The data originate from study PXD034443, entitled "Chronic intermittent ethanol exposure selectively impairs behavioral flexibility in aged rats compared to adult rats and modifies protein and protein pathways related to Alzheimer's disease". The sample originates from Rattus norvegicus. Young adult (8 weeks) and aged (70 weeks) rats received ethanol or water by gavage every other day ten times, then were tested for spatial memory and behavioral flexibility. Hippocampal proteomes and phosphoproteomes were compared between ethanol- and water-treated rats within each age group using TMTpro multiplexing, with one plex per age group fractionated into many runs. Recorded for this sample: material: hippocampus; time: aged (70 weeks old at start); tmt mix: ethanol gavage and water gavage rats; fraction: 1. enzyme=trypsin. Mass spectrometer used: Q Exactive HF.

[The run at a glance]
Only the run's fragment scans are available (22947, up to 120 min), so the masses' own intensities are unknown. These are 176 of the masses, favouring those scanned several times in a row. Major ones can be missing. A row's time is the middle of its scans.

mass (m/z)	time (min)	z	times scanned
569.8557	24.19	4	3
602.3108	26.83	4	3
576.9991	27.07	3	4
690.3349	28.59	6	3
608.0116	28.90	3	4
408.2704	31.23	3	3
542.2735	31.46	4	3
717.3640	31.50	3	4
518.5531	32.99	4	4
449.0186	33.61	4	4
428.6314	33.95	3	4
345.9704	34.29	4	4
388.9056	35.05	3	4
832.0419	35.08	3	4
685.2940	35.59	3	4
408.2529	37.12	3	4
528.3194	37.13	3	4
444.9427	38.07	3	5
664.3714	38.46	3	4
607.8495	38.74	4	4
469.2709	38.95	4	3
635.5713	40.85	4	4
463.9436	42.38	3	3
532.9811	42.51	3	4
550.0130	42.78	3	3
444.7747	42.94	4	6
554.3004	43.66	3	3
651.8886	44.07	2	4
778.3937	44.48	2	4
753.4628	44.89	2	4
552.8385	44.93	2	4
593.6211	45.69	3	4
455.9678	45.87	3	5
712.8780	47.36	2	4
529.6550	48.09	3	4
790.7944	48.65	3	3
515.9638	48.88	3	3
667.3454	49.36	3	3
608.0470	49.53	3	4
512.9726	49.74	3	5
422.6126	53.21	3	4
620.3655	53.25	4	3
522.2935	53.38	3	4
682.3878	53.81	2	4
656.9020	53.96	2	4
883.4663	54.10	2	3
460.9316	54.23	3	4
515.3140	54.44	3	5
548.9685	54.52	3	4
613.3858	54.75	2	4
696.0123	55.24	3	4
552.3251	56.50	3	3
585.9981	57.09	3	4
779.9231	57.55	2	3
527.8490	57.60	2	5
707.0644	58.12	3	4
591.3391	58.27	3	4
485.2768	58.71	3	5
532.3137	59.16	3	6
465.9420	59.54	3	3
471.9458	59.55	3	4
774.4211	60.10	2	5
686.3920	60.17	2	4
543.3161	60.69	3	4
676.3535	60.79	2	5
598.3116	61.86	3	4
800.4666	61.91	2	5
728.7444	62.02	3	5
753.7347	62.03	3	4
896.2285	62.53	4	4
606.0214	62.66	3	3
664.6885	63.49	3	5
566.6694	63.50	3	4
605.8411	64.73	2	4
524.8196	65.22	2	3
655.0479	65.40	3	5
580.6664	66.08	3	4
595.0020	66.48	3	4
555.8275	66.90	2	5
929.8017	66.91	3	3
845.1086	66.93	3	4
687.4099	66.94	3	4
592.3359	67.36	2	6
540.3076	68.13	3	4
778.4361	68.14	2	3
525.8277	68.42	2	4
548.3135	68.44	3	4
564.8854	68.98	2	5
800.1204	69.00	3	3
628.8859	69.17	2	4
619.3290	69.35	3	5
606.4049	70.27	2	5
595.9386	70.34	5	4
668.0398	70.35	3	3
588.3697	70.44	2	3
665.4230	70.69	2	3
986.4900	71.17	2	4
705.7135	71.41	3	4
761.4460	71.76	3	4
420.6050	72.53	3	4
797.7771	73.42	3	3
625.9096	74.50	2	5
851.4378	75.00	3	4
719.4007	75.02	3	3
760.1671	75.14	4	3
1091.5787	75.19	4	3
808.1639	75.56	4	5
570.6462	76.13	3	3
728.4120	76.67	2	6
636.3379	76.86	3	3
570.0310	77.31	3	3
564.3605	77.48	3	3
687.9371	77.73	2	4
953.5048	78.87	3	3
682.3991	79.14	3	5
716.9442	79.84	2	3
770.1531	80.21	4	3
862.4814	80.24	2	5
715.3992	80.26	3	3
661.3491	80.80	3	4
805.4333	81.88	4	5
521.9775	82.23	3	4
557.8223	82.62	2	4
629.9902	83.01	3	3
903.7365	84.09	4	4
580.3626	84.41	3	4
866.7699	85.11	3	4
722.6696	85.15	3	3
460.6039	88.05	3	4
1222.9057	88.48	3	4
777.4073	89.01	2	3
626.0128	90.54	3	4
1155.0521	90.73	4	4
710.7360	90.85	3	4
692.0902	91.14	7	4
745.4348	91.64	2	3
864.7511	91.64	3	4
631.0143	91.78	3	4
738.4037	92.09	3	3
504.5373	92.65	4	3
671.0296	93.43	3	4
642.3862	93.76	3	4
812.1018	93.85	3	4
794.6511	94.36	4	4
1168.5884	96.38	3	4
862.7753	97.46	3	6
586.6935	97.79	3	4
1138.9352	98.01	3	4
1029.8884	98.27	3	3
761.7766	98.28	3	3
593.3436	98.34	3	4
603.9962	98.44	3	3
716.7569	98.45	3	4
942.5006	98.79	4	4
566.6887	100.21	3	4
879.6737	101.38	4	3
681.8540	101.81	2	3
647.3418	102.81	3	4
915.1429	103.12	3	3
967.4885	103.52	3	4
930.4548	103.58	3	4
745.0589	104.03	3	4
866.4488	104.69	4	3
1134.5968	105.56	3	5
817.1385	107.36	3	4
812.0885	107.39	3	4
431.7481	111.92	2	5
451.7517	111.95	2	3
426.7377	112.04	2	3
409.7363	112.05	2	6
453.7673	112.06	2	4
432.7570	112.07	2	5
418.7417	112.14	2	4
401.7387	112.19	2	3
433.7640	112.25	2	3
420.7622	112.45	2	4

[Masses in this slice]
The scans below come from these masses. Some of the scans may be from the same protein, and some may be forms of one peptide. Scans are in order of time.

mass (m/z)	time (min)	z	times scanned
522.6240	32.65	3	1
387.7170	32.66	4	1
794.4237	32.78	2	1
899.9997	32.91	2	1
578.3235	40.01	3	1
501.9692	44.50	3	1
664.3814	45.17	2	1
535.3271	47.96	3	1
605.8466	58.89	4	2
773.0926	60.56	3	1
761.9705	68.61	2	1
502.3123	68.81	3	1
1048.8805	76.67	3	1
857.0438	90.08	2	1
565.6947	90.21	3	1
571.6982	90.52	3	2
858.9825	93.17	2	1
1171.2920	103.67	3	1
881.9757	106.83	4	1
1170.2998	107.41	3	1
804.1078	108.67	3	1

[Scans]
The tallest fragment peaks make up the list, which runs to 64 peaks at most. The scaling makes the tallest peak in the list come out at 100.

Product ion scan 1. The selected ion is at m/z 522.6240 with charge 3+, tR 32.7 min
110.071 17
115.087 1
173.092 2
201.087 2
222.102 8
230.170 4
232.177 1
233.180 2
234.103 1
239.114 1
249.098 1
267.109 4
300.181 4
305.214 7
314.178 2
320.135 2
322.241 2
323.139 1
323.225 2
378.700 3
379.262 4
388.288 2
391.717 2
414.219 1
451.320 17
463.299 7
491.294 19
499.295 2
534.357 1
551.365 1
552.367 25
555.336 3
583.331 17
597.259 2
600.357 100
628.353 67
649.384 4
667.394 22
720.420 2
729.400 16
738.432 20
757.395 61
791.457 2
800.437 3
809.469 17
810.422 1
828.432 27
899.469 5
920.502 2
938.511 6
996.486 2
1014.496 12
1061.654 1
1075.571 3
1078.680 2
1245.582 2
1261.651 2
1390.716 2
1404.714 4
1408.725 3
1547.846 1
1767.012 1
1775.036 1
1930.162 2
Labelled peaks:
  451.320 y(1) +K[+304.2071]
  552.367 y(2) +T
  667.394 y(3) +D
  738.432 y(4) +A
  809.469 y(5) +A
  938.511 y(6) +E
  1075.571 y(7) +H
  491.294 b(1) +[+304.2071]-W
  628.353 b(2) +H
  757.395 b(3) +E
  828.432 b(4) +A
  899.469 b(5) +A
  1014.496 b(6) +D
  534.357 y(2)-H2O
  649.384 y(3)-H2O
  720.420 y(4)-H2O
  791.457 y(5)-H2O
  920.502 y(6)-H2O
  810.422 b(4)-H2O
  996.486 b(6)-H2O
  463.299 a(1)
  600.357 a(2)
  729.400 a(3)
  800.437 a(4)
  173.092 internal EA-CO
  201.087 internal EA
  239.114 internal HE-CO
  249.098 internal HE-H2O
  267.109 internal HE
  110.071 H immonium
  305.214 cleaved tag
Hits:
  [+304.2071]-WHEAADTK[+304.2071]	near certain, 99%
Source protein: Dihydropyrimidinase-related protein 1 (Crmp1, Q62950)

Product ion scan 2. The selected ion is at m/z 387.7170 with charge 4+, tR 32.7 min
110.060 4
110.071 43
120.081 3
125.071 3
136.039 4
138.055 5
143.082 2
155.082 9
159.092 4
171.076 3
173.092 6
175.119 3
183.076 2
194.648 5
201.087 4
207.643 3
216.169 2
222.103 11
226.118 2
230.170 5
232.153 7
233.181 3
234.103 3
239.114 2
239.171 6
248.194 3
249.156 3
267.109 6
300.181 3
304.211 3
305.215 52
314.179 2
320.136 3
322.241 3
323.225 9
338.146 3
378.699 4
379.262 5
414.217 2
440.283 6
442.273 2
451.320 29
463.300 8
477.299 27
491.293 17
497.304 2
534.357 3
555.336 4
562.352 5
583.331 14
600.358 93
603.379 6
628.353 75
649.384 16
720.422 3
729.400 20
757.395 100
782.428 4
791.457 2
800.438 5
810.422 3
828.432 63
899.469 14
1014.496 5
Relative to scan 1, this peptide measures about 18.01 Da lighter. Recurring here: scan 1's b(1), b(2), b(3), b(4), b(5), b(6) and y(1). Shifted by that mass: scan 1's y(2) to 534.357, y(3) to 649.384, y(4) to 720.422, y(5) to 791.457.
Labelled peaks:
  451.320 y(1) +K[+304.2071]
  534.357 y(2) +T[-18.0106]
  649.384 y(3) +D
  720.422 y(4) +A
  791.457 y(5) +A
  491.293 b(1) +[+304.2071]-W
  628.353 b(2) +H
  757.395 b(3) +E
  828.432 b(4) +A
  899.469 b(5) +A
  1014.496 b(6) +D
  810.422 b(4)-H2O
  463.300 a(1)
  600.358 a(2)
  729.400 a(3)
  800.438 a(4)
  143.082 internal AA
  173.092 internal EA-CO
  183.076 internal EA-H2O
  201.087 internal EA
  239.114 internal HE-CO
  267.109 internal HE
  320.136 internal HEA-H2O
  338.146 internal HEA
  110.071 H immonium
  159.092 W immonium
  305.215 cleaved tag
Hits:
  [+304.2071]-WHEAADT[-18.0106]K[+304.2071]	very likely, 85%
Source protein: Dihydropyrimidinase-related protein 1 (Crmp1, Q62950)

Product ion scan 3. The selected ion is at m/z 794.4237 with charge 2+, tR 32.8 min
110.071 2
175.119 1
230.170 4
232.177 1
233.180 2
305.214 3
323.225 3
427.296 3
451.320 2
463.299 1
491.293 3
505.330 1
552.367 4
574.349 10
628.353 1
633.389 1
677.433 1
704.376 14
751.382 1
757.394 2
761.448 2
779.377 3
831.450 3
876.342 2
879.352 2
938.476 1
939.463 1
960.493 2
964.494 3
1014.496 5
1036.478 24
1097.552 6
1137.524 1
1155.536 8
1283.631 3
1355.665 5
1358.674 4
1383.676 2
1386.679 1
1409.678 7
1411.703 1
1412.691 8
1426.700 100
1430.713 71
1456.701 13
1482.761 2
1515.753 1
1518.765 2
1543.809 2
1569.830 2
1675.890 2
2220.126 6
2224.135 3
Labelled peaks:
  451.320 y(1) +K[+304.2071]
  552.367 y(2) +T
  831.450 y(5) +AAD[+21.9819]
  960.493 y(6) +E
  1097.552 y(7) +H
  491.293 b(1) +[+304.2071]-W
  628.353 b(2) +H
  757.394 b(3) +E
  1036.478 b(6) +AAD[+21.9819]
  1137.524 b(7) +T
  463.299 a(1)
  110.071 H immonium
  305.214 cleaved tag
Hits:
  [+304.2071]-WHEAADTK[+304.2071] and a sodium ion in place of a proton (+21.982 Da), position not fixed by the fragments	toss-up, 40%
Source protein: Dihydropyrimidinase-related protein 1 (Crmp1, Q62950), if the peptide is right

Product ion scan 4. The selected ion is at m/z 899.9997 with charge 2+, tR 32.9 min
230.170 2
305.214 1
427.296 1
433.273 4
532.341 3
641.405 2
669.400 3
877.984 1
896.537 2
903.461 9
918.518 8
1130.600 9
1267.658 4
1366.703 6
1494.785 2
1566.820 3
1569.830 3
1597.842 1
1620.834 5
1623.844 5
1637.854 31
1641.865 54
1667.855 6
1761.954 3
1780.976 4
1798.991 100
Labelled peaks:
  896.537 y(6)
  1130.600 y(8) +PD[+21.9819]
  1267.658 y(9) +H
  433.273 b(1) +[+304.2071]-Q
  532.341 b(2) +V
  669.400 b(3) +H
  903.461 b(5) +PD[+21.9819]
  641.405 a(3)
  1798.991 precursor
  305.214 cleaved tag
Hits:
  [+304.2071]-QVHPDTGISSK[+304.2071] + a sodium ion in place of a proton (+21.982 Da) (site open)	toss-up, 40%
Source protein: Core Histone H2A/H2B/H3 domain-containing protein (A0ABK0LRD2) (or a close relative), if the peptide is right

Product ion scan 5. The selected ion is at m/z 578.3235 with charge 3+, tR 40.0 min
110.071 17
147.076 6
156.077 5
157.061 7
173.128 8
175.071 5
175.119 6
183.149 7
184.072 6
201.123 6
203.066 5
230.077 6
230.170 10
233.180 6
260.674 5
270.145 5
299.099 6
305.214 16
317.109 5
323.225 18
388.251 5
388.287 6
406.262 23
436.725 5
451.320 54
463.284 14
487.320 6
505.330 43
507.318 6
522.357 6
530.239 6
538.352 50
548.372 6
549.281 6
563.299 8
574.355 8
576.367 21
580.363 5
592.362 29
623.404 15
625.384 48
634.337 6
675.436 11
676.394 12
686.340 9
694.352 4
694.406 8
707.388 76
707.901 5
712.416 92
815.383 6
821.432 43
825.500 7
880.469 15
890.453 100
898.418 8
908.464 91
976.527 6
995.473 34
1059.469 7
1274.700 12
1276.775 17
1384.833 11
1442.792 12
Labelled peaks:
  451.320 y(1) +K[+304.2071]
  538.352 y(2) +S
  625.384 y(3) +S
  712.416 y(4) +S
  825.500 y(5) +L
  406.262 b(1) +[+304.2071]-T
  505.330 b(2) +V
  592.362 b(3) +S
  707.388 b(4) +D
  821.432 b(5) +N
  908.464 b(6) +S
  260.674 y(2)-H2O++
  694.406 y(4)-H2O
  487.320 b(2)-H2O
  574.355 b(3)-H2O
  890.453 b(6)-H2O
  880.469 a(6)
  147.076 internal SS-CO
  157.061 internal SS-H2O
  173.128 internal SL-CO
  175.071 internal SS
  201.123 internal SL
  203.066 internal SD
  230.077 internal DN
  299.099 internal SDN-H2O
  317.109 internal SDN
  305.214 cleaved tag
Hits:
  [+304.2071]-TVSDNSLSSSK[+304.2071]	near certain, 99%
Source protein: Formin-binding protein 1 (Fnbp1, Q8R511)
Probably mixed in: [+304.2071]-ASLVPM[+15.9949]EHC[+57.0215]ITR [z=3] - y(1) 175.119, b(2) 463.284, y(4) 549.281, b(3) 576.367, b(4) 675.436, y(5) 686.340, y(6) 815.383, y(8) 1059.469

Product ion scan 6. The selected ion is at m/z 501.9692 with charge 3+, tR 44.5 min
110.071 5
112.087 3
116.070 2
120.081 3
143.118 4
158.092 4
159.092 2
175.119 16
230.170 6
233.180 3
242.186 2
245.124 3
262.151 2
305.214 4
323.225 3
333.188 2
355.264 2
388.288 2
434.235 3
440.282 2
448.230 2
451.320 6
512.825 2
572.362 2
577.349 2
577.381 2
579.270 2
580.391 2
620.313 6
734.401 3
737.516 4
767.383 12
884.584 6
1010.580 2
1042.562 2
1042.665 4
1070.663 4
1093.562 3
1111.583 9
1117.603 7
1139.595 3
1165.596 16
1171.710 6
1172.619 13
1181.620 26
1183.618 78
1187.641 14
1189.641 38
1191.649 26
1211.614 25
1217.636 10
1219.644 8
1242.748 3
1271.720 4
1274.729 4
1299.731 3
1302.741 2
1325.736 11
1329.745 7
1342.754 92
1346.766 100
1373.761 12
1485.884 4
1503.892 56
Labelled peaks:
  175.119 y(1) +R
  262.151 y(2) +S
  333.188 y(3) +A
  434.235 y(4) +T
  620.313 y(5) +W
  767.383 y(6) +F
  737.516 b(1) +[+304.2071]-K[+304.2071]
  884.584 b(2) +F
  1070.663 b(3) +W
  1171.710 b(4) +T
  1242.748 b(5) +A
  158.092 y(1)-NH3
  245.124 y(2)-NH3
  577.349 b(4)-H2O++
  1042.665 a(3)
  1503.892 precursor
  112.087 R-NH3 immonium
  120.081 F immonium
  159.092 W immonium
  305.214 cleaved tag
Hits:
  [+304.2071]-K[+304.2071]FWTASR	very likely, 90%
Source protein: Voltage-dependent calcium channel subunit alpha-2/delta-3 (Cacna2d3, Q8CFG5)

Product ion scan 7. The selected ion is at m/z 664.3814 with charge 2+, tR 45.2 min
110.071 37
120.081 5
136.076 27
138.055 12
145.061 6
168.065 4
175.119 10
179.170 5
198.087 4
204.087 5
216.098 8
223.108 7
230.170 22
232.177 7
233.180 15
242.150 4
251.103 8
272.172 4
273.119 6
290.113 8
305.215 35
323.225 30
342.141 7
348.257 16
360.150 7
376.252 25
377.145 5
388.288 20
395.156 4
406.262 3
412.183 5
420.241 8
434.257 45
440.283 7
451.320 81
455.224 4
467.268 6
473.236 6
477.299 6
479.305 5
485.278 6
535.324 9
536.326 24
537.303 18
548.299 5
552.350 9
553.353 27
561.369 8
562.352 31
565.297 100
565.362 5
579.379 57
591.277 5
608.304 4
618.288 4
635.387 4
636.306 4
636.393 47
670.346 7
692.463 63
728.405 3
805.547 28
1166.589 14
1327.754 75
Labelled peaks:
  451.320 y(1) +K[+304.2071]
  579.379 y(2) +Q
  692.463 y(3) +L
  805.547 y(4) +L
  251.103 b(2) +YS
  395.156 b(4) +GS
  561.369 y(2)-H2O
  562.352 y(2)-NH3
  290.113 b(3)-H2O
  377.145 b(4)-H2O
  618.288 b(6)-H2O
  223.108 a(2)
  1327.754 precursor
  273.119 internal GSQ
  360.150 internal SGSQ
  136.076 Y immonium
  305.215 cleaved tag
Hits:
  YSGSQLLQK[+304.2071]	near certain, 99%
Source protein: Voltage-dependent calcium channel subunit alpha-2/delta-3 (Cacna2d3, Q8CFG5)

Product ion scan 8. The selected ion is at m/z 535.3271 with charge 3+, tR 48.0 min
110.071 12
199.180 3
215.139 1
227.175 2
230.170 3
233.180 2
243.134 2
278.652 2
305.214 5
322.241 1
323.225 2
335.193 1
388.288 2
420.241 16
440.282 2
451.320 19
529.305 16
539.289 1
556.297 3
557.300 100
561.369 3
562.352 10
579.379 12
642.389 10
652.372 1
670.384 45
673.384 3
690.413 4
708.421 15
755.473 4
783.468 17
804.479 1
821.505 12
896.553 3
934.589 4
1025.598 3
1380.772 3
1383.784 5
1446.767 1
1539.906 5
Labelled peaks:
  451.320 y(1) +K[+304.2071]
  579.379 y(2) +Q
  708.421 y(3) +E
  821.505 y(4) +L
  934.589 y(5) +L
  420.241 b(1) +[+304.2071]-D
  557.300 b(2) +H
  670.384 b(3) +L
  783.468 b(4) +L
  896.553 b(5) +L
  1025.598 b(6) +E
  561.369 y(2)-H2O
  562.352 y(2)-NH3
  690.413 y(3)-H2O
  804.479 y(4)-NH3
  539.289 b(2)-H2O
  652.372 b(3)-H2O
  529.305 a(2)
  642.389 a(3)
  755.473 a(4)
  199.180 internal LL-CO
  215.139 internal LE-CO
  227.175 internal LL
  243.134 internal LE
  110.071 H immonium
  305.214 cleaved tag
Hits:
  [+304.2071]-DHLLLEQK[+304.2071]	near certain, 99%
Source protein: Hamartin (Tsc1, Q9Z136)

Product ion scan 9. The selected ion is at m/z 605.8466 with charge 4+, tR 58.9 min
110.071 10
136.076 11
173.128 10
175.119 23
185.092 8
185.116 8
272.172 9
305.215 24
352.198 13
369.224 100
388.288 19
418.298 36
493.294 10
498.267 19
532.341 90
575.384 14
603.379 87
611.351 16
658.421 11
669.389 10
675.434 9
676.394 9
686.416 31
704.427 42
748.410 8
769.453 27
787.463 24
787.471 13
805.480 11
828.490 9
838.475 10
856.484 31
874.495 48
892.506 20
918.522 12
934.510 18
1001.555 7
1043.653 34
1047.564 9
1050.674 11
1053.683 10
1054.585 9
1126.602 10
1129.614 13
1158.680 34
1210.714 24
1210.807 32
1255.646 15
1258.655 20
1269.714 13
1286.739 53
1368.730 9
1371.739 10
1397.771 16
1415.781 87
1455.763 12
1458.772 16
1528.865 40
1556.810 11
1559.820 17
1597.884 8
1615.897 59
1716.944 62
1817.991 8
Labelled peaks:
  175.119 y(1) +R
  272.172 y(2) +P
  369.224 y(3) +P
  185.116 y(3)++
  498.267 y(4) +E
  611.351 y(5) +I
  1043.653 y(6) +K[+304.2071]
  1158.680 y(7) +D
  1286.739 y(8) +Q
  1415.781 y(9) +E
  1528.865 y(10) +L
  1615.897 y(11) +S
  1716.944 y(12) +T
  1817.991 y(13) +T
  418.298 b(1) +[+304.2071]-L
  532.341 b(2) +N
  603.379 b(3) +A
  704.427 b(4) +T
  805.480 b(5) +T
  892.506 b(6) +S
  352.198 y(3)-NH3
  1269.714 y(8)-NH3
  1397.771 y(9)-H2O
  1597.884 y(11)-H2O
  686.416 b(4)-H2O
  787.463 b(5)-H2O
  874.495 b(6)-H2O
  575.384 a(3)
  675.434 internal K[+304.2071]IE
  676.394 internal QDK[+304.2071]
  305.215 cleaved tag
Hits:
  [+304.2071]-LNATTSLEQDK[+304.2071]IEPPR	near certain, 99%
Source protein: Wolframin ER transmembrane glycoprotein (Wfs1, E9PT53)

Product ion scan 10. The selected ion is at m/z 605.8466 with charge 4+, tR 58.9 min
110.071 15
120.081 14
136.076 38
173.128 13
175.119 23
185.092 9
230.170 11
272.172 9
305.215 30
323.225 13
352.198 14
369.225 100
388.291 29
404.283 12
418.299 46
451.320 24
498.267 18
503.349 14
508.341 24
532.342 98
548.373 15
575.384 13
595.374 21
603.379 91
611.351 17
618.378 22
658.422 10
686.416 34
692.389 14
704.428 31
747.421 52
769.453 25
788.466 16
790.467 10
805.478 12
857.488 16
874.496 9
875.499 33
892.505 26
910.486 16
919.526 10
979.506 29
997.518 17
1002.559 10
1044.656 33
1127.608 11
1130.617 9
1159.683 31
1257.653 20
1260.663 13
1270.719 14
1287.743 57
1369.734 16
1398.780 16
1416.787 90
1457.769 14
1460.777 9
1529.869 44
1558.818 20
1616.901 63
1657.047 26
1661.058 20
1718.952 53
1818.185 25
The same precursor as scan 9 and at about the same time. Recurring here: scan 9's b(4), b(5), b(6), y(1), y(2), y(3), y(4) and y(5).
Labelled peaks:
  175.119 y(1) +R
  272.172 y(2) +P
  369.225 y(3) +P
  498.267 y(4) +E
  611.351 y(5) +I
  418.299 b(1) +[+304.2071]-L
  532.342 b(2) +N
  603.379 b(3) +A
  704.428 b(4) +T
  805.478 b(5) +T
  892.505 b(6) +S
  352.198 y(3)-NH3
  686.416 b(4)-H2O
  874.496 b(6)-H2O
  575.384 a(3)
  790.467 internal DK[+304.2071]IE
  305.215 cleaved tag
Hits:
  [+304.2071]-LNATTSLEQDK[+304.2071]IEPPR	near certain, 99%
Source protein: Wolframin ER transmembrane glycoprotein (Wfs1, E9PT53)

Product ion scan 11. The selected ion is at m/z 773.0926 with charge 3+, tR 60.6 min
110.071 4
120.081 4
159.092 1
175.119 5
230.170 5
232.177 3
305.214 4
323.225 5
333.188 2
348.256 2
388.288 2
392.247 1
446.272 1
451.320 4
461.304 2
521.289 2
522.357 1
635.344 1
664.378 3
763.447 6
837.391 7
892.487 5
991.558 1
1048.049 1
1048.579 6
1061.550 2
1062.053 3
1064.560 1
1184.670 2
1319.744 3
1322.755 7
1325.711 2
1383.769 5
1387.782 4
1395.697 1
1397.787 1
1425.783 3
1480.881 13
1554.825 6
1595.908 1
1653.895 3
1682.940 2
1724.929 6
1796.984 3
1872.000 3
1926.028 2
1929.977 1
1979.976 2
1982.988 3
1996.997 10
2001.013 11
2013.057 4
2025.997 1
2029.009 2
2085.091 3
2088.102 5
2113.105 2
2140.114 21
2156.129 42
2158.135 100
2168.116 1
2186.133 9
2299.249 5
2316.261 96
Labelled peaks:
  175.119 y(1) +R
  333.188 y(3) +GT
  446.272 y(4) +L
  664.378 y(6) +AF
  763.447 y(7) +V
  892.487 y(8) +E
  991.558 y(9) +V
  1048.579 y(10) +G
  1480.881 y(11) +K[+304.2071]
  1595.908 y(12) +D
  1682.940 y(13) +S
  1796.984 y(14) +N
  1926.028 y(15) +E
  392.247 b(1) +[+304.2071]-S
  521.289 b(2) +E
  837.391 b(5) +NSD
  1425.783 b(8) +K[+304.2071]GV
  1554.825 b(9) +E
  1653.895 b(10) +V
  1724.929 b(11) +A
  1872.000 b(12) +F
  1397.787 a(8)
  120.081 F immonium
  305.214 cleaved tag
Hits:
  [+304.2071]-SENSDK[+304.2071]GVEVAFLGTR	near certain, 99%
Source protein: Voltage-dependent calcium channel subunit alpha-2/delta-3 (Cacna2d3, Q8CFG5)

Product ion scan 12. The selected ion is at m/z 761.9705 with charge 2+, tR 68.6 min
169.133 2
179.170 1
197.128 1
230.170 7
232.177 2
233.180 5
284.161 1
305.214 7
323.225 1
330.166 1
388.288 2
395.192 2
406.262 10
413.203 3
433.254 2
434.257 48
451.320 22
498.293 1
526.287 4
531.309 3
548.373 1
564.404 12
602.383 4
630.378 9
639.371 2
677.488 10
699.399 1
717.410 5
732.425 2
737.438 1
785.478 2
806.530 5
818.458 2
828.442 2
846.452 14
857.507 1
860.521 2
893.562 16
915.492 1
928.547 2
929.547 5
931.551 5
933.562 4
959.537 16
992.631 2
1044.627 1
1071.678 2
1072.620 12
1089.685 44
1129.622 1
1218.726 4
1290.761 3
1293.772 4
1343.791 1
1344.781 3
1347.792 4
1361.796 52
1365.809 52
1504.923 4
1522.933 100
Labelled peaks:
  451.320 y(1) +K[+304.2071]
  564.404 y(2) +L
  677.488 y(3) +L
  806.530 y(4) +E
  893.562 y(5) +S
  992.631 y(6) +V
  1089.685 y(7) +P
  434.257 b(1) +[+304.2071]-E
  531.309 b(2) +P
  630.378 b(3) +V
  717.410 b(4) +S
  846.452 b(5) +E
  959.537 b(6) +L
  1072.620 b(7) +L
  1071.678 y(7)-H2O
  699.399 b(4)-H2O
  828.442 b(5)-H2O
  406.262 a(1)
  602.383 a(3)
  818.458 a(5)
  1044.627 a(7)
  1522.933 precursor
  169.133 internal PV-CO
  197.128 internal PV
  284.161 internal PVS
  330.166 internal SEL
  413.203 internal PVSE
  526.287 internal PVSEL
  639.371 internal PVSELL
  305.214 cleaved tag
Hits:
  [+304.2071]-EPVSELLK[+304.2071]	near certain, 99%
Source protein: Cathepsin D (Ctsd, P24268)

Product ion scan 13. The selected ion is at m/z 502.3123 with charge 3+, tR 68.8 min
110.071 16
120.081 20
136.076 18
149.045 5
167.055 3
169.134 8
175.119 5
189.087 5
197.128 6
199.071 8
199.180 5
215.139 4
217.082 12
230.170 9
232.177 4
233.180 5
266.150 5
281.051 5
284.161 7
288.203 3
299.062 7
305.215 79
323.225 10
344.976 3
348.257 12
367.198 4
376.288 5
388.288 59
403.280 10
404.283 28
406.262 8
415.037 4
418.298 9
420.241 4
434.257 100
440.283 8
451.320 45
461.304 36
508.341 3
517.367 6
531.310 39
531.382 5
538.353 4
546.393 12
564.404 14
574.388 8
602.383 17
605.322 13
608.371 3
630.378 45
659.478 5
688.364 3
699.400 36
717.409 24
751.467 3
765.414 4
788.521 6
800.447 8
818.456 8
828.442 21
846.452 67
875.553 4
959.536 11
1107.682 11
Labelled peaks: -
Hits: unknown

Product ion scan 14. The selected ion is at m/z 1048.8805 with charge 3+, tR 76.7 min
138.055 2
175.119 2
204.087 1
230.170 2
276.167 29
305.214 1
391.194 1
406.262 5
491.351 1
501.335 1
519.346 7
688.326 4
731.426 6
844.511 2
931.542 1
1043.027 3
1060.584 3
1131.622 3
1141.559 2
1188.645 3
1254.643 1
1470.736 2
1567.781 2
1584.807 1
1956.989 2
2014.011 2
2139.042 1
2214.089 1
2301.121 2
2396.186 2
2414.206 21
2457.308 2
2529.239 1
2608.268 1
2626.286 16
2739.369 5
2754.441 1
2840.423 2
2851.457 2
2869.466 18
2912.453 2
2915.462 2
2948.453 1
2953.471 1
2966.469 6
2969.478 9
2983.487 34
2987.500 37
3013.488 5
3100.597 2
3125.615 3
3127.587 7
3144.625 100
Labelled peaks:
  175.119 y(1) +R
  276.167 y(2) +T
  391.194 y(3) +D
  688.326 y(6) +PAE
  1584.807 y(15)
  1956.989 y(18) +PFQ
  2014.011 y(19) +G
  1043.027 y(20)++ +A
  2214.089 y(21) +E
  2301.121 y(22) +S
  2414.206 y(23) +L
  2529.239 y(24) +D
  2626.286 y(25) +P
  2739.369 y(26) +L
  406.262 b(1) +[+304.2071]-T
  519.346 b(2) +L
  731.426 b(4) +PD
  844.511 b(5) +L
  931.542 b(6) +S
  1060.584 b(7) +E
  1131.622 b(8) +A
  1188.645 b(9) +G
  2457.308 b(21)
  2754.441 b(24) +PAE
  2869.466 b(25) +D
  1141.559 y(11)-NH3
  1254.643 y(12)-NH3
  1567.781 y(15)-NH3
  2396.186 y(23)-H2O
  2608.268 y(25)-H2O
  501.335 b(2)-H2O
  2851.457 b(25)-H2O
  2953.471 b(26)-NH3
  491.351 a(2)
  3144.625 precursor
  305.214 cleaved tag
Hits:
  [+304.2071]-TLPDLSEAGPFQGQQLGSGLRPAEDTR	near certain, 99%
Source protein: Serine/threonine-protein kinase (Ulk1, D3ZMG0)

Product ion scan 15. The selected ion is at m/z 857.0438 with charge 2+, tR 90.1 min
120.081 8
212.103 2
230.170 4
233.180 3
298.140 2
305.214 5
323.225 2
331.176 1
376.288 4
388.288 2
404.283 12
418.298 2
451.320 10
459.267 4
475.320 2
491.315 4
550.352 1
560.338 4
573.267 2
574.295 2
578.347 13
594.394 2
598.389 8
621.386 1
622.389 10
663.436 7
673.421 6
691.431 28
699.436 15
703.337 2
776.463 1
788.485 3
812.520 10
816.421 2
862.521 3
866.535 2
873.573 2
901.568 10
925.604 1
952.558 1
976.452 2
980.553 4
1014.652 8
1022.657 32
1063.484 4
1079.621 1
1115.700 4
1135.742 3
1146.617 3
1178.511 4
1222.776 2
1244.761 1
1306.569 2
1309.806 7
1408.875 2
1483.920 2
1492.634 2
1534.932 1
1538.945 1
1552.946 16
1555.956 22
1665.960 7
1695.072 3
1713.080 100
Labelled peaks:
  451.320 y(1) +K[+304.2071]
  598.389 y(2) +F
  699.436 y(3) +T
  812.520 y(4) +I
  925.604 y(5) +I
  1022.657 y(6) +P
  1135.742 y(7) +L
  1222.776 y(8) +S
  1309.806 y(9) +S
  404.283 b(1) +[+304.2071]-V
  491.315 b(2) +S
  578.347 b(3) +S
  691.431 b(4) +L
  788.485 b(5) +P
  901.568 b(6) +I
  1014.652 b(7) +I
  1115.700 b(8) +T
  560.338 b(3)-H2O
  673.421 b(4)-H2O
  1244.761 b(9)-H2O
  376.288 a(1)
  550.352 a(3)
  663.436 a(4)
  873.573 a(6)
  1713.080 precursor
  120.081 F immonium
  305.214 cleaved tag
Hits:
  [+304.2071]-VSSLPIITFK[+304.2071]	near certain, 99%
Source protein: Cathepsin D (Ctsd, P24268)
Probably mixed in: [+304.2071]-LGFPGGFVDAQDSC[+57.0215]LEDGLNR [z=3] - y(4) 459.267, b(2) 475.320, y(5) 574.295, b(3) 622.389, y(6) 703.337, b(5) 776.463, y(7) 816.421, y(8) 976.452, b(7) 980.553, y(9) 1063.484, b(8) 1079.621, y(10) 1178.511, y(11) 1306.569, y(13) 1492.634

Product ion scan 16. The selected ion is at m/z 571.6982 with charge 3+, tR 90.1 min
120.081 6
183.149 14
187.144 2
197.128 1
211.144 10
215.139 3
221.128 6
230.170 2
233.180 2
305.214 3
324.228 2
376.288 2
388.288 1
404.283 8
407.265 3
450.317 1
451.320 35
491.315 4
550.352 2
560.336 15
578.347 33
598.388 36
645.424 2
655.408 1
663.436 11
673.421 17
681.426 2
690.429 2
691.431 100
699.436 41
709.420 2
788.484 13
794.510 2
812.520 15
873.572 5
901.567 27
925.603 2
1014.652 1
Same neutral mass as scan 15, in a different charge state and at about the same time. Recurring here: scan 15's b(5), b(6), b(7), y(1), y(2), y(3), y(4) and y(5).
Labelled peaks:
  451.320 y(1) +K[+304.2071]
  598.388 y(2) +F
  699.436 y(3) +T
  812.520 y(4) +I
  925.603 y(5) +I
  655.408 y(9)++
  404.283 b(1) +[+304.2071]-V
  491.315 b(2) +S
  578.347 b(3) +S
  691.431 b(4) +L
  788.484 b(5) +P
  901.567 b(6) +I
  1014.652 b(7) +I
  681.426 y(3)-H2O
  794.510 y(4)-H2O
  560.336 b(3)-H2O
  673.421 b(4)-H2O
  376.288 a(1)
  550.352 a(3)
  663.436 a(4)
  873.572 a(6)
  183.149 internal LP-CO
  187.144 internal IT-CO
  197.128 internal IT-H2O
  211.144 internal LP
  215.139 internal IT
  324.228 internal LPI
  120.081 F immonium
  305.214 cleaved tag
Hits:
  [+304.2071]-VSSLPIITFK[+304.2071]	near certain, 99%
Source protein: Cathepsin D (Ctsd, P24268)

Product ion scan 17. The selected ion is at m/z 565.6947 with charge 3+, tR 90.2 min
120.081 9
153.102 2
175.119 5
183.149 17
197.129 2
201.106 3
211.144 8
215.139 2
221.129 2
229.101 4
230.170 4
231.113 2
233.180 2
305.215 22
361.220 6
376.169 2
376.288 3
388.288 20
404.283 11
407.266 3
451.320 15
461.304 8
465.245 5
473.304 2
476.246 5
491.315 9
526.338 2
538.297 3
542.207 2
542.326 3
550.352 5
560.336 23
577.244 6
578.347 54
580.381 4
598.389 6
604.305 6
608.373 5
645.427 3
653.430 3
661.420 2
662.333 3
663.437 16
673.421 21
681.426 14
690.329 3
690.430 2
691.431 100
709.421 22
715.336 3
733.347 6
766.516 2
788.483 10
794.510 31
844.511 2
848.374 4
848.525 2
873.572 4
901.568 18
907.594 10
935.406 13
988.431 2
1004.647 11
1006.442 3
Relative to scan 16, this peptide measures about 18.01 Da lighter. Shared peaks include that scan's b(1), b(2), b(3), b(4), b(5), b(6), y(1) and y(2). Shifted by that mass: scan 16's y(3) to 681.426, y(4) to 794.510, y(5) to 907.594.
Labelled peaks:
  451.320 y(1) +K[+304.2071]
  598.389 y(2) +F
  681.426 y(3) +T[-18.0106]
  794.510 y(4) +I
  907.594 y(5) +I
  1004.647 y(6) +P
  404.283 b(1) +[+304.2071]-V
  491.315 b(2) +S
  578.347 b(3) +S
  691.431 b(4) +L
  788.483 b(5) +P
  901.568 b(6) +I
  580.381 y(2)-H2O
  473.304 b(2)-H2O
  560.336 b(3)-H2O
  673.421 b(4)-H2O
  376.288 a(1)
  550.352 a(3)
  663.437 a(4)
  873.572 a(6)
  183.149 internal LP-CO
  197.129 internal IT[-18.0106]
  211.144 internal LP
  231.113 internal T[-18.0106]F
  407.266 internal PIIT[-18.0106]
  120.081 F immonium
  305.215 cleaved tag
Hits:
  [+304.2071]-VSSLPIIT[-18.0106]FK[+304.2071]	very likely, 90%
Source protein: Cathepsin D (Ctsd, P24268)

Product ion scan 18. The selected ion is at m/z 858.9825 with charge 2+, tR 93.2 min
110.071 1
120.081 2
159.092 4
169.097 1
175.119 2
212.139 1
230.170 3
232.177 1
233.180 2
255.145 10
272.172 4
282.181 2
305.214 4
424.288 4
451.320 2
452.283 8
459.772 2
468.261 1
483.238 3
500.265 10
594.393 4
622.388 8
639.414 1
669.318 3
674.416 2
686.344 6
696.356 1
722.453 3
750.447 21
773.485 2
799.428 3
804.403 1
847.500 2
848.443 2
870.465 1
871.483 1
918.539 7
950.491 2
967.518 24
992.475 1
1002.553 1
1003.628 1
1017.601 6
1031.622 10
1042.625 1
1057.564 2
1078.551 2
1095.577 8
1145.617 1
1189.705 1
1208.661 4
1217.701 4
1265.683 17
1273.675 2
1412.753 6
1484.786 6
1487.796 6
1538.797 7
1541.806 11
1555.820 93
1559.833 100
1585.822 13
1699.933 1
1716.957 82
Labelled peaks:
  175.119 y(1) +R
  272.172 y(2) +P
  500.265 y(4) +PM
  686.344 y(5) +W
  799.428 y(6) +L
  870.465 y(7) +A
  967.518 y(8) +P
  1095.577 y(9) +Q
  1208.661 y(10) +L
  1265.683 y(11) +G
  452.283 b(1) +[+304.2071]-F
  622.388 b(3) +GL
  750.447 b(4) +Q
  847.500 b(5) +P
  918.539 b(6) +A
  1031.622 b(7) +L
  1217.701 b(8) +W
  255.145 y(2)-NH3
  483.238 y(4)-NH3
  669.318 y(5)-NH3
  950.491 y(8)-NH3
  1078.551 y(9)-NH3
  424.288 a(1)
  594.393 a(3)
  722.453 a(4)
  1003.628 a(7)
  1189.705 a(8)
  1716.957 precursor
  282.181 internal PAL
  468.261 internal PALW
  696.356 internal PALWPM
  120.081 F immonium
  159.092 W immonium
  305.214 cleaved tag
Hits:
  [+304.2071]-FGLQPALWPMPR	near certain, 99%
Source protein: Beta-hexosaminidase subunit beta (Hexb, Q6AXR4)

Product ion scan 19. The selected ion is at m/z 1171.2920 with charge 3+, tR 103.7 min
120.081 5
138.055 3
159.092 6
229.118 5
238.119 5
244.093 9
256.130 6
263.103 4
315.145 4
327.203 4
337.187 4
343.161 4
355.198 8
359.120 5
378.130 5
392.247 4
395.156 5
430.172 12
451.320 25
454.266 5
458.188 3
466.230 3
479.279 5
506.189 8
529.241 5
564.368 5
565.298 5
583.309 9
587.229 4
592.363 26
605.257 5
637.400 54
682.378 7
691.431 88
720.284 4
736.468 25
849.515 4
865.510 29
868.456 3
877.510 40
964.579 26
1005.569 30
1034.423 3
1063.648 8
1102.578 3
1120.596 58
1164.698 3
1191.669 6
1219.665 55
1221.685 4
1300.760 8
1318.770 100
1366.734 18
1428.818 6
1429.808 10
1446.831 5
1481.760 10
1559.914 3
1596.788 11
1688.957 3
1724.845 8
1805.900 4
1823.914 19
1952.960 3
Labelled peaks:
  451.320 y(1) +K[+304.2071]
  637.400 y(2) +W
  736.468 y(3) +V
  865.510 y(4) +E
  964.579 y(5) +V
  1063.648 y(6) +V
  1164.698 y(7) +T
  1318.770 y(9) +PG
  1446.831 y(10) +Q
  1559.914 y(11) +L
  1688.957 y(12) +E
  392.247 b(1) +[+304.2071]-S
  479.279 b(2) +S
  592.363 b(3) +I
  691.431 b(4) +V
  877.510 b(5) +W
  1005.569 b(6) +Q
  1120.596 b(7) +D
  1219.665 b(8) +V
  1366.734 b(9) +F
  1481.760 b(10) +D
  1596.788 b(11) +D
  1724.845 b(12) +Q
  1823.914 b(13) +V
  1952.960 b(14) +E
  1300.760 y(9)-H2O
  1428.818 y(10)-H2O
  1429.808 y(10)-NH3
  1102.578 b(7)-H2O
  1805.900 b(13)-H2O
  564.368 a(3)
  849.515 a(5)
  1191.669 a(8)
  229.118 internal VE
  238.119 internal PGT-H2O
  244.093 internal QD
  256.130 internal PGT
  263.103 internal FD
  315.145 internal WQ
  343.161 internal QDV
  355.198 internal PGTV
  359.120 internal DDQ
  378.130 internal FDD
  430.172 internal WQD
  454.266 internal PGTVV
  458.188 internal DDQV
  506.189 internal FDDQ
  529.241 internal VWQD
  583.309 internal PGTVVE
  120.081 F immonium
  159.092 W immonium
Hits:
  [+304.2071]-SSIVWQDVFDDQVELQPGTVVEVWK[+304.2071]	near certain, 99%
Source protein: Beta-hexosaminidase subunit beta (Hexb, Q6AXR4)

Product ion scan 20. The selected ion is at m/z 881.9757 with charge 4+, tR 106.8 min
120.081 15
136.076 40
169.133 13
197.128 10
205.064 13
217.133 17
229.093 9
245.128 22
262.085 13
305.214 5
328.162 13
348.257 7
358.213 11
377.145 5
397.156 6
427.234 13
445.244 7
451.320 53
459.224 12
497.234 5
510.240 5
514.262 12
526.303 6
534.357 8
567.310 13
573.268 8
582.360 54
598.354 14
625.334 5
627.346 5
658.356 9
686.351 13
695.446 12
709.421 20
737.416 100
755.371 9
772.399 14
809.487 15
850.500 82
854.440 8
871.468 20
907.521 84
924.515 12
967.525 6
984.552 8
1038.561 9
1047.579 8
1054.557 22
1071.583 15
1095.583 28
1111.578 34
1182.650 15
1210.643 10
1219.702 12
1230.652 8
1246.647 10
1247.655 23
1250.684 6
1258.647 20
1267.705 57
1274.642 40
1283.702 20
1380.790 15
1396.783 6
Labelled peaks:
  451.320 y(1) +K[+304.2071]
  582.360 y(2) +M
  695.446 y(3) +L
  809.487 y(4) +N
  924.515 y(5) +D
  1071.583 y(6) +F
  1267.705 y(8) +PV
  1380.790 y(9) +L
  567.310 b(2) +[+304.2071]-FD
  737.416 b(4) +GI
  850.500 b(5) +L
  907.521 b(6) +G
  1054.557 b(7) +M[+15.9949]
  1111.578 b(8) +G
  1274.642 b(9) +Y
  1250.684 y(8)-NH3
  1047.579 b(8)-CH4SO
  1210.643 b(9)-CH4SO
  709.421 a(4)
  1246.647 a(9)
  169.133 internal PV-CO
  197.128 internal PV
  205.064 internal GM[+15.9949]
  217.133 internal PF-CO
  229.093 internal NN
  245.128 internal PF
  262.085 internal GM[+15.9949]G
  328.162 internal VNN
  358.213 internal PFI
  377.145 internal FDN
  427.234 internal VNNV
  445.244 internal PFIS
  459.224 internal PVFD
  573.268 internal PVFDN
  658.356 internal PFISVN
  686.351 internal PVFDNL
  120.081 F immonium
  136.076 Y immonium
  305.214 cleaved tag
Hits:
  [+304.2071]-FDGILGM[+15.9949]GYPFISVNNVLPVFDNLMK[+304.2071]	near certain, 99%
Source protein: a variant or close relative of Cathepsin D (Ctsd, P24268)

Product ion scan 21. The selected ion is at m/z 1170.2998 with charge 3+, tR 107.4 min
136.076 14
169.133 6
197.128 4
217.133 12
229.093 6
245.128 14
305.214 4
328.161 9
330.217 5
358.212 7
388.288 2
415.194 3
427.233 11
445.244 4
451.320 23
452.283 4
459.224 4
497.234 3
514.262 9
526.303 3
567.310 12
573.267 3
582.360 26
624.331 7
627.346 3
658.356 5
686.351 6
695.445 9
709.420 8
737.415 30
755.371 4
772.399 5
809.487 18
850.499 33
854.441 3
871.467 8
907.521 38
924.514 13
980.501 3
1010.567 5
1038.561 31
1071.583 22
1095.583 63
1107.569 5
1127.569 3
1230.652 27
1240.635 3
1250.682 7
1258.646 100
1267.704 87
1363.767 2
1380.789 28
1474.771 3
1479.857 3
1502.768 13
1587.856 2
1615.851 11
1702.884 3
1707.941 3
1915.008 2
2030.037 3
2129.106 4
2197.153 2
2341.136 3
Against scan 20, this peptide measures about 16.00 Da lighter. Shared peaks include that scan's y(1), y(2), y(3), y(4), y(5), y(6), y(8) and y(9). Moved by the same mass: that scan's b(7) to 1038.561, b(8) to 1095.583, b(9) to 1258.646.
Labelled peaks:
  451.320 y(1) +K[+304.2071]
  582.360 y(2) +M
  695.445 y(3) +L
  809.487 y(4) +N
  924.514 y(5) +D
  1071.583 y(6) +F
  1267.704 y(8) +PV
  1380.789 y(9) +L
  1479.857 y(10) +V
  1707.941 y(12) +NN
  452.283 b(1) +[+304.2071]-F
  567.310 b(2) +D
  624.331 b(3) +G
  737.415 b(4) +I
  850.499 b(5) +L
  907.521 b(6) +G
  1038.561 b(7) +M
  1095.583 b(8) +G
  1258.646 b(9) +Y
  1502.768 b(11) +PF
  1615.851 b(12) +I
  1702.884 b(13) +S
  2030.037 b(16) +VNN
  2129.106 b(17) +V
  1250.682 y(8)-NH3
  1363.767 y(9)-NH3
  1240.635 b(9)-H2O
  709.420 a(4)
  1010.567 a(7)
  1230.652 a(9)
  1474.771 a(11)
  1587.856 a(12)
  169.133 internal PV-CO
  197.128 internal PV
  217.133 internal PF-CO
  229.093 internal NN
  245.128 internal PF
  328.161 internal VNN
  358.212 internal PFI
  415.194 internal SVNN
  427.233 internal VNNV
  445.244 internal PFIS
  459.224 internal PVFD
  573.267 internal PVFDN
  658.356 internal PFISVN
  686.351 internal PVFDNL
  136.076 Y immonium
  305.214 cleaved tag
Hits:
  [+304.2071]-FDGILGMGYPFISVNNVLPVFDNLMK[+304.2071]	near certain, 99%
Source protein: a variant or close relative of Cathepsin D (Ctsd, P24268)

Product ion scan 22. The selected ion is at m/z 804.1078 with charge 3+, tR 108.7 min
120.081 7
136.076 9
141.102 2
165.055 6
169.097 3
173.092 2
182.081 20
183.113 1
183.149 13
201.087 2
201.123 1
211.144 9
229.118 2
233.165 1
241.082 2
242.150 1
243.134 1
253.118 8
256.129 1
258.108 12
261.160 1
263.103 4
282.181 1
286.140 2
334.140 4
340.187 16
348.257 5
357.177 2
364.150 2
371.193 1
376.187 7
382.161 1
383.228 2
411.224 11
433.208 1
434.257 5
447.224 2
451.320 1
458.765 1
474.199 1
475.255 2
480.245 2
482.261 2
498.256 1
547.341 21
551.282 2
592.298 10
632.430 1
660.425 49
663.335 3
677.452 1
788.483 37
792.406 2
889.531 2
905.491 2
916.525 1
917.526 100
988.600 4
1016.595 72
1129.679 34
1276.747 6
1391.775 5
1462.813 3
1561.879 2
Labelled peaks:
  182.081 y(1) +Y
  253.118 y(2) +A
  382.161 y(3) +E
  592.298 y(5) +PI
  663.335 y(6) +A
  434.257 b(1) +[+304.2071]-E
  547.341 b(2) +L
  660.425 b(3) +I
  788.483 b(4) +Q
  917.526 b(5) +E
  1016.595 b(6) +V
  1129.679 b(7) +L
  1276.747 b(8) +F
  1391.775 b(9) +D
  1462.813 b(10) +A
  1561.879 b(11) +V
  364.150 y(3)-H2O
  632.430 a(3)
  889.531 a(5)
  988.600 a(6)
  141.102 internal AP-CO
  169.097 internal AP
  173.092 internal EA-CO
  183.149 internal PI-CO
  201.087 internal EA
  201.123 internal EV-CO
  211.144 internal PI
  229.118 internal EV
  233.165 internal LF-CO
  242.150 internal IQ
  243.134 internal IE
  256.129 internal SAP
  258.108 internal QE
  261.160 internal LF
  263.103 internal FD
  282.181 internal API
  286.140 internal DAV
  334.140 internal FDA
  340.187 internal PIE
  357.177 internal QEV
  371.193 internal IQE
  376.187 internal LFD
  411.224 internal APIE
  433.208 internal FDAV
  447.224 internal LFDA
  475.255 internal VLFD
  120.081 F immonium
  136.076 Y immonium
Hits:
  [+304.2071]-ELIQEVLFDAVVSAPIEAY	near certain, 99%
Source protein: Voltage-dependent calcium channel subunit alpha-2/delta-3 (Cacna2d3, Q8CFG5)

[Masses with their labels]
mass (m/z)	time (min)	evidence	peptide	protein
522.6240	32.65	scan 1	[+304.2071]-WHEAADTK[+304.2071]	Crmp1
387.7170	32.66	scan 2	[+304.2071]-WHEAADT[-18.0106]K[+304.2071]	Crmp1
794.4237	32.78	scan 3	[+304.2071]-WHEAADTK[+304.2071] and a sodium ion in place of a proton (+21.982 Da), position not fixed by the fragments (only a guess)	Crmp1, if the peptide is right
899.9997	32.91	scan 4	[+304.2071]-QVHPDTGISSK[+304.2071] and a sodium ion in place of a proton (+21.982 Da), position not fixed by the fragments (only a guess)	Core Histone H2A/H2B/H3 domain-containing protein (A0ABK0LRD2) (or a close relative), if the peptide is right
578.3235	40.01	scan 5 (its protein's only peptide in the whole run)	[+304.2071]-TVSDNSLSSSK[+304.2071]	Fnbp1 (rests on one peptide)
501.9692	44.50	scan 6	[+304.2071]-K[+304.2071]FWTASR	Cacna2d3
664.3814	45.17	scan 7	YSGSQLLQK[+304.2071]	Cacna2d3
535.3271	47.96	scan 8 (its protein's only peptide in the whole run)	[+304.2071]-DHLLLEQK[+304.2071]	Tsc1 (rests on one peptide)
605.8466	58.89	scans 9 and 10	[+304.2071]-LNATTSLEQDK[+304.2071]IEPPR	Wfs1
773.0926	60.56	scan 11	[+304.2071]-SENSDK[+304.2071]GVEVAFLGTR	Cacna2d3
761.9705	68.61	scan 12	[+304.2071]-EPVSELLK[+304.2071]	Ctsd
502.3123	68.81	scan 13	unknown	-
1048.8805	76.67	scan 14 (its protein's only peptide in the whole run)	[+304.2071]-TLPDLSEAGPFQGQQLGSGLRPAEDTR	Ulk1 (rests on one peptide)
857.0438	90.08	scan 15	[+304.2071]-VSSLPIITFK[+304.2071]	Ctsd
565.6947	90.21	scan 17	[+304.2071]-VSSLPIIT[-18.0106]FK[+304.2071]	Ctsd
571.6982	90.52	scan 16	[+304.2071]-VSSLPIITFK[+304.2071]	Ctsd
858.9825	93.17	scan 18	[+304.2071]-FGLQPALWPMPR	Hexb
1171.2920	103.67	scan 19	[+304.2071]-SSIVWQDVFDDQVELQPGTVVEVWK[+304.2071]	Hexb
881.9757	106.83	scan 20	[+304.2071]-FDGILGM[+15.9949]GYPFISVNNVLPVFDNLMK[+304.2071]	a variant or close relative of Ctsd
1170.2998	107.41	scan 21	[+304.2071]-FDGILGMGYPFISVNNVLPVFDNLMK[+304.2071]	a variant or close relative of Ctsd
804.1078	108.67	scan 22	[+304.2071]-ELIQEVLFDAVVSAPIEAY	Cacna2d3

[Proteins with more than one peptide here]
- Scans 6, 7, 11 and 22: 4 peptides of Voltage-dependent calcium channel subunit alpha-2/delta-3 (Cacna2d3, Q8CFG5). These scans cover residues 60-68, 683-701, 710-725 and 824-830 of its 1085 residues.
- Scans 12, 15, 16, 17, 20 and 21: 3 peptides of Cathepsin D (Ctsd, P24268) or of its close relatives.
- Scans 18 and 19: 2 peptides of Beta-hexosaminidase subunit beta (Hexb, Q6AXR4). These scans cover residues 28-39 and 379-403 of its 537 residues.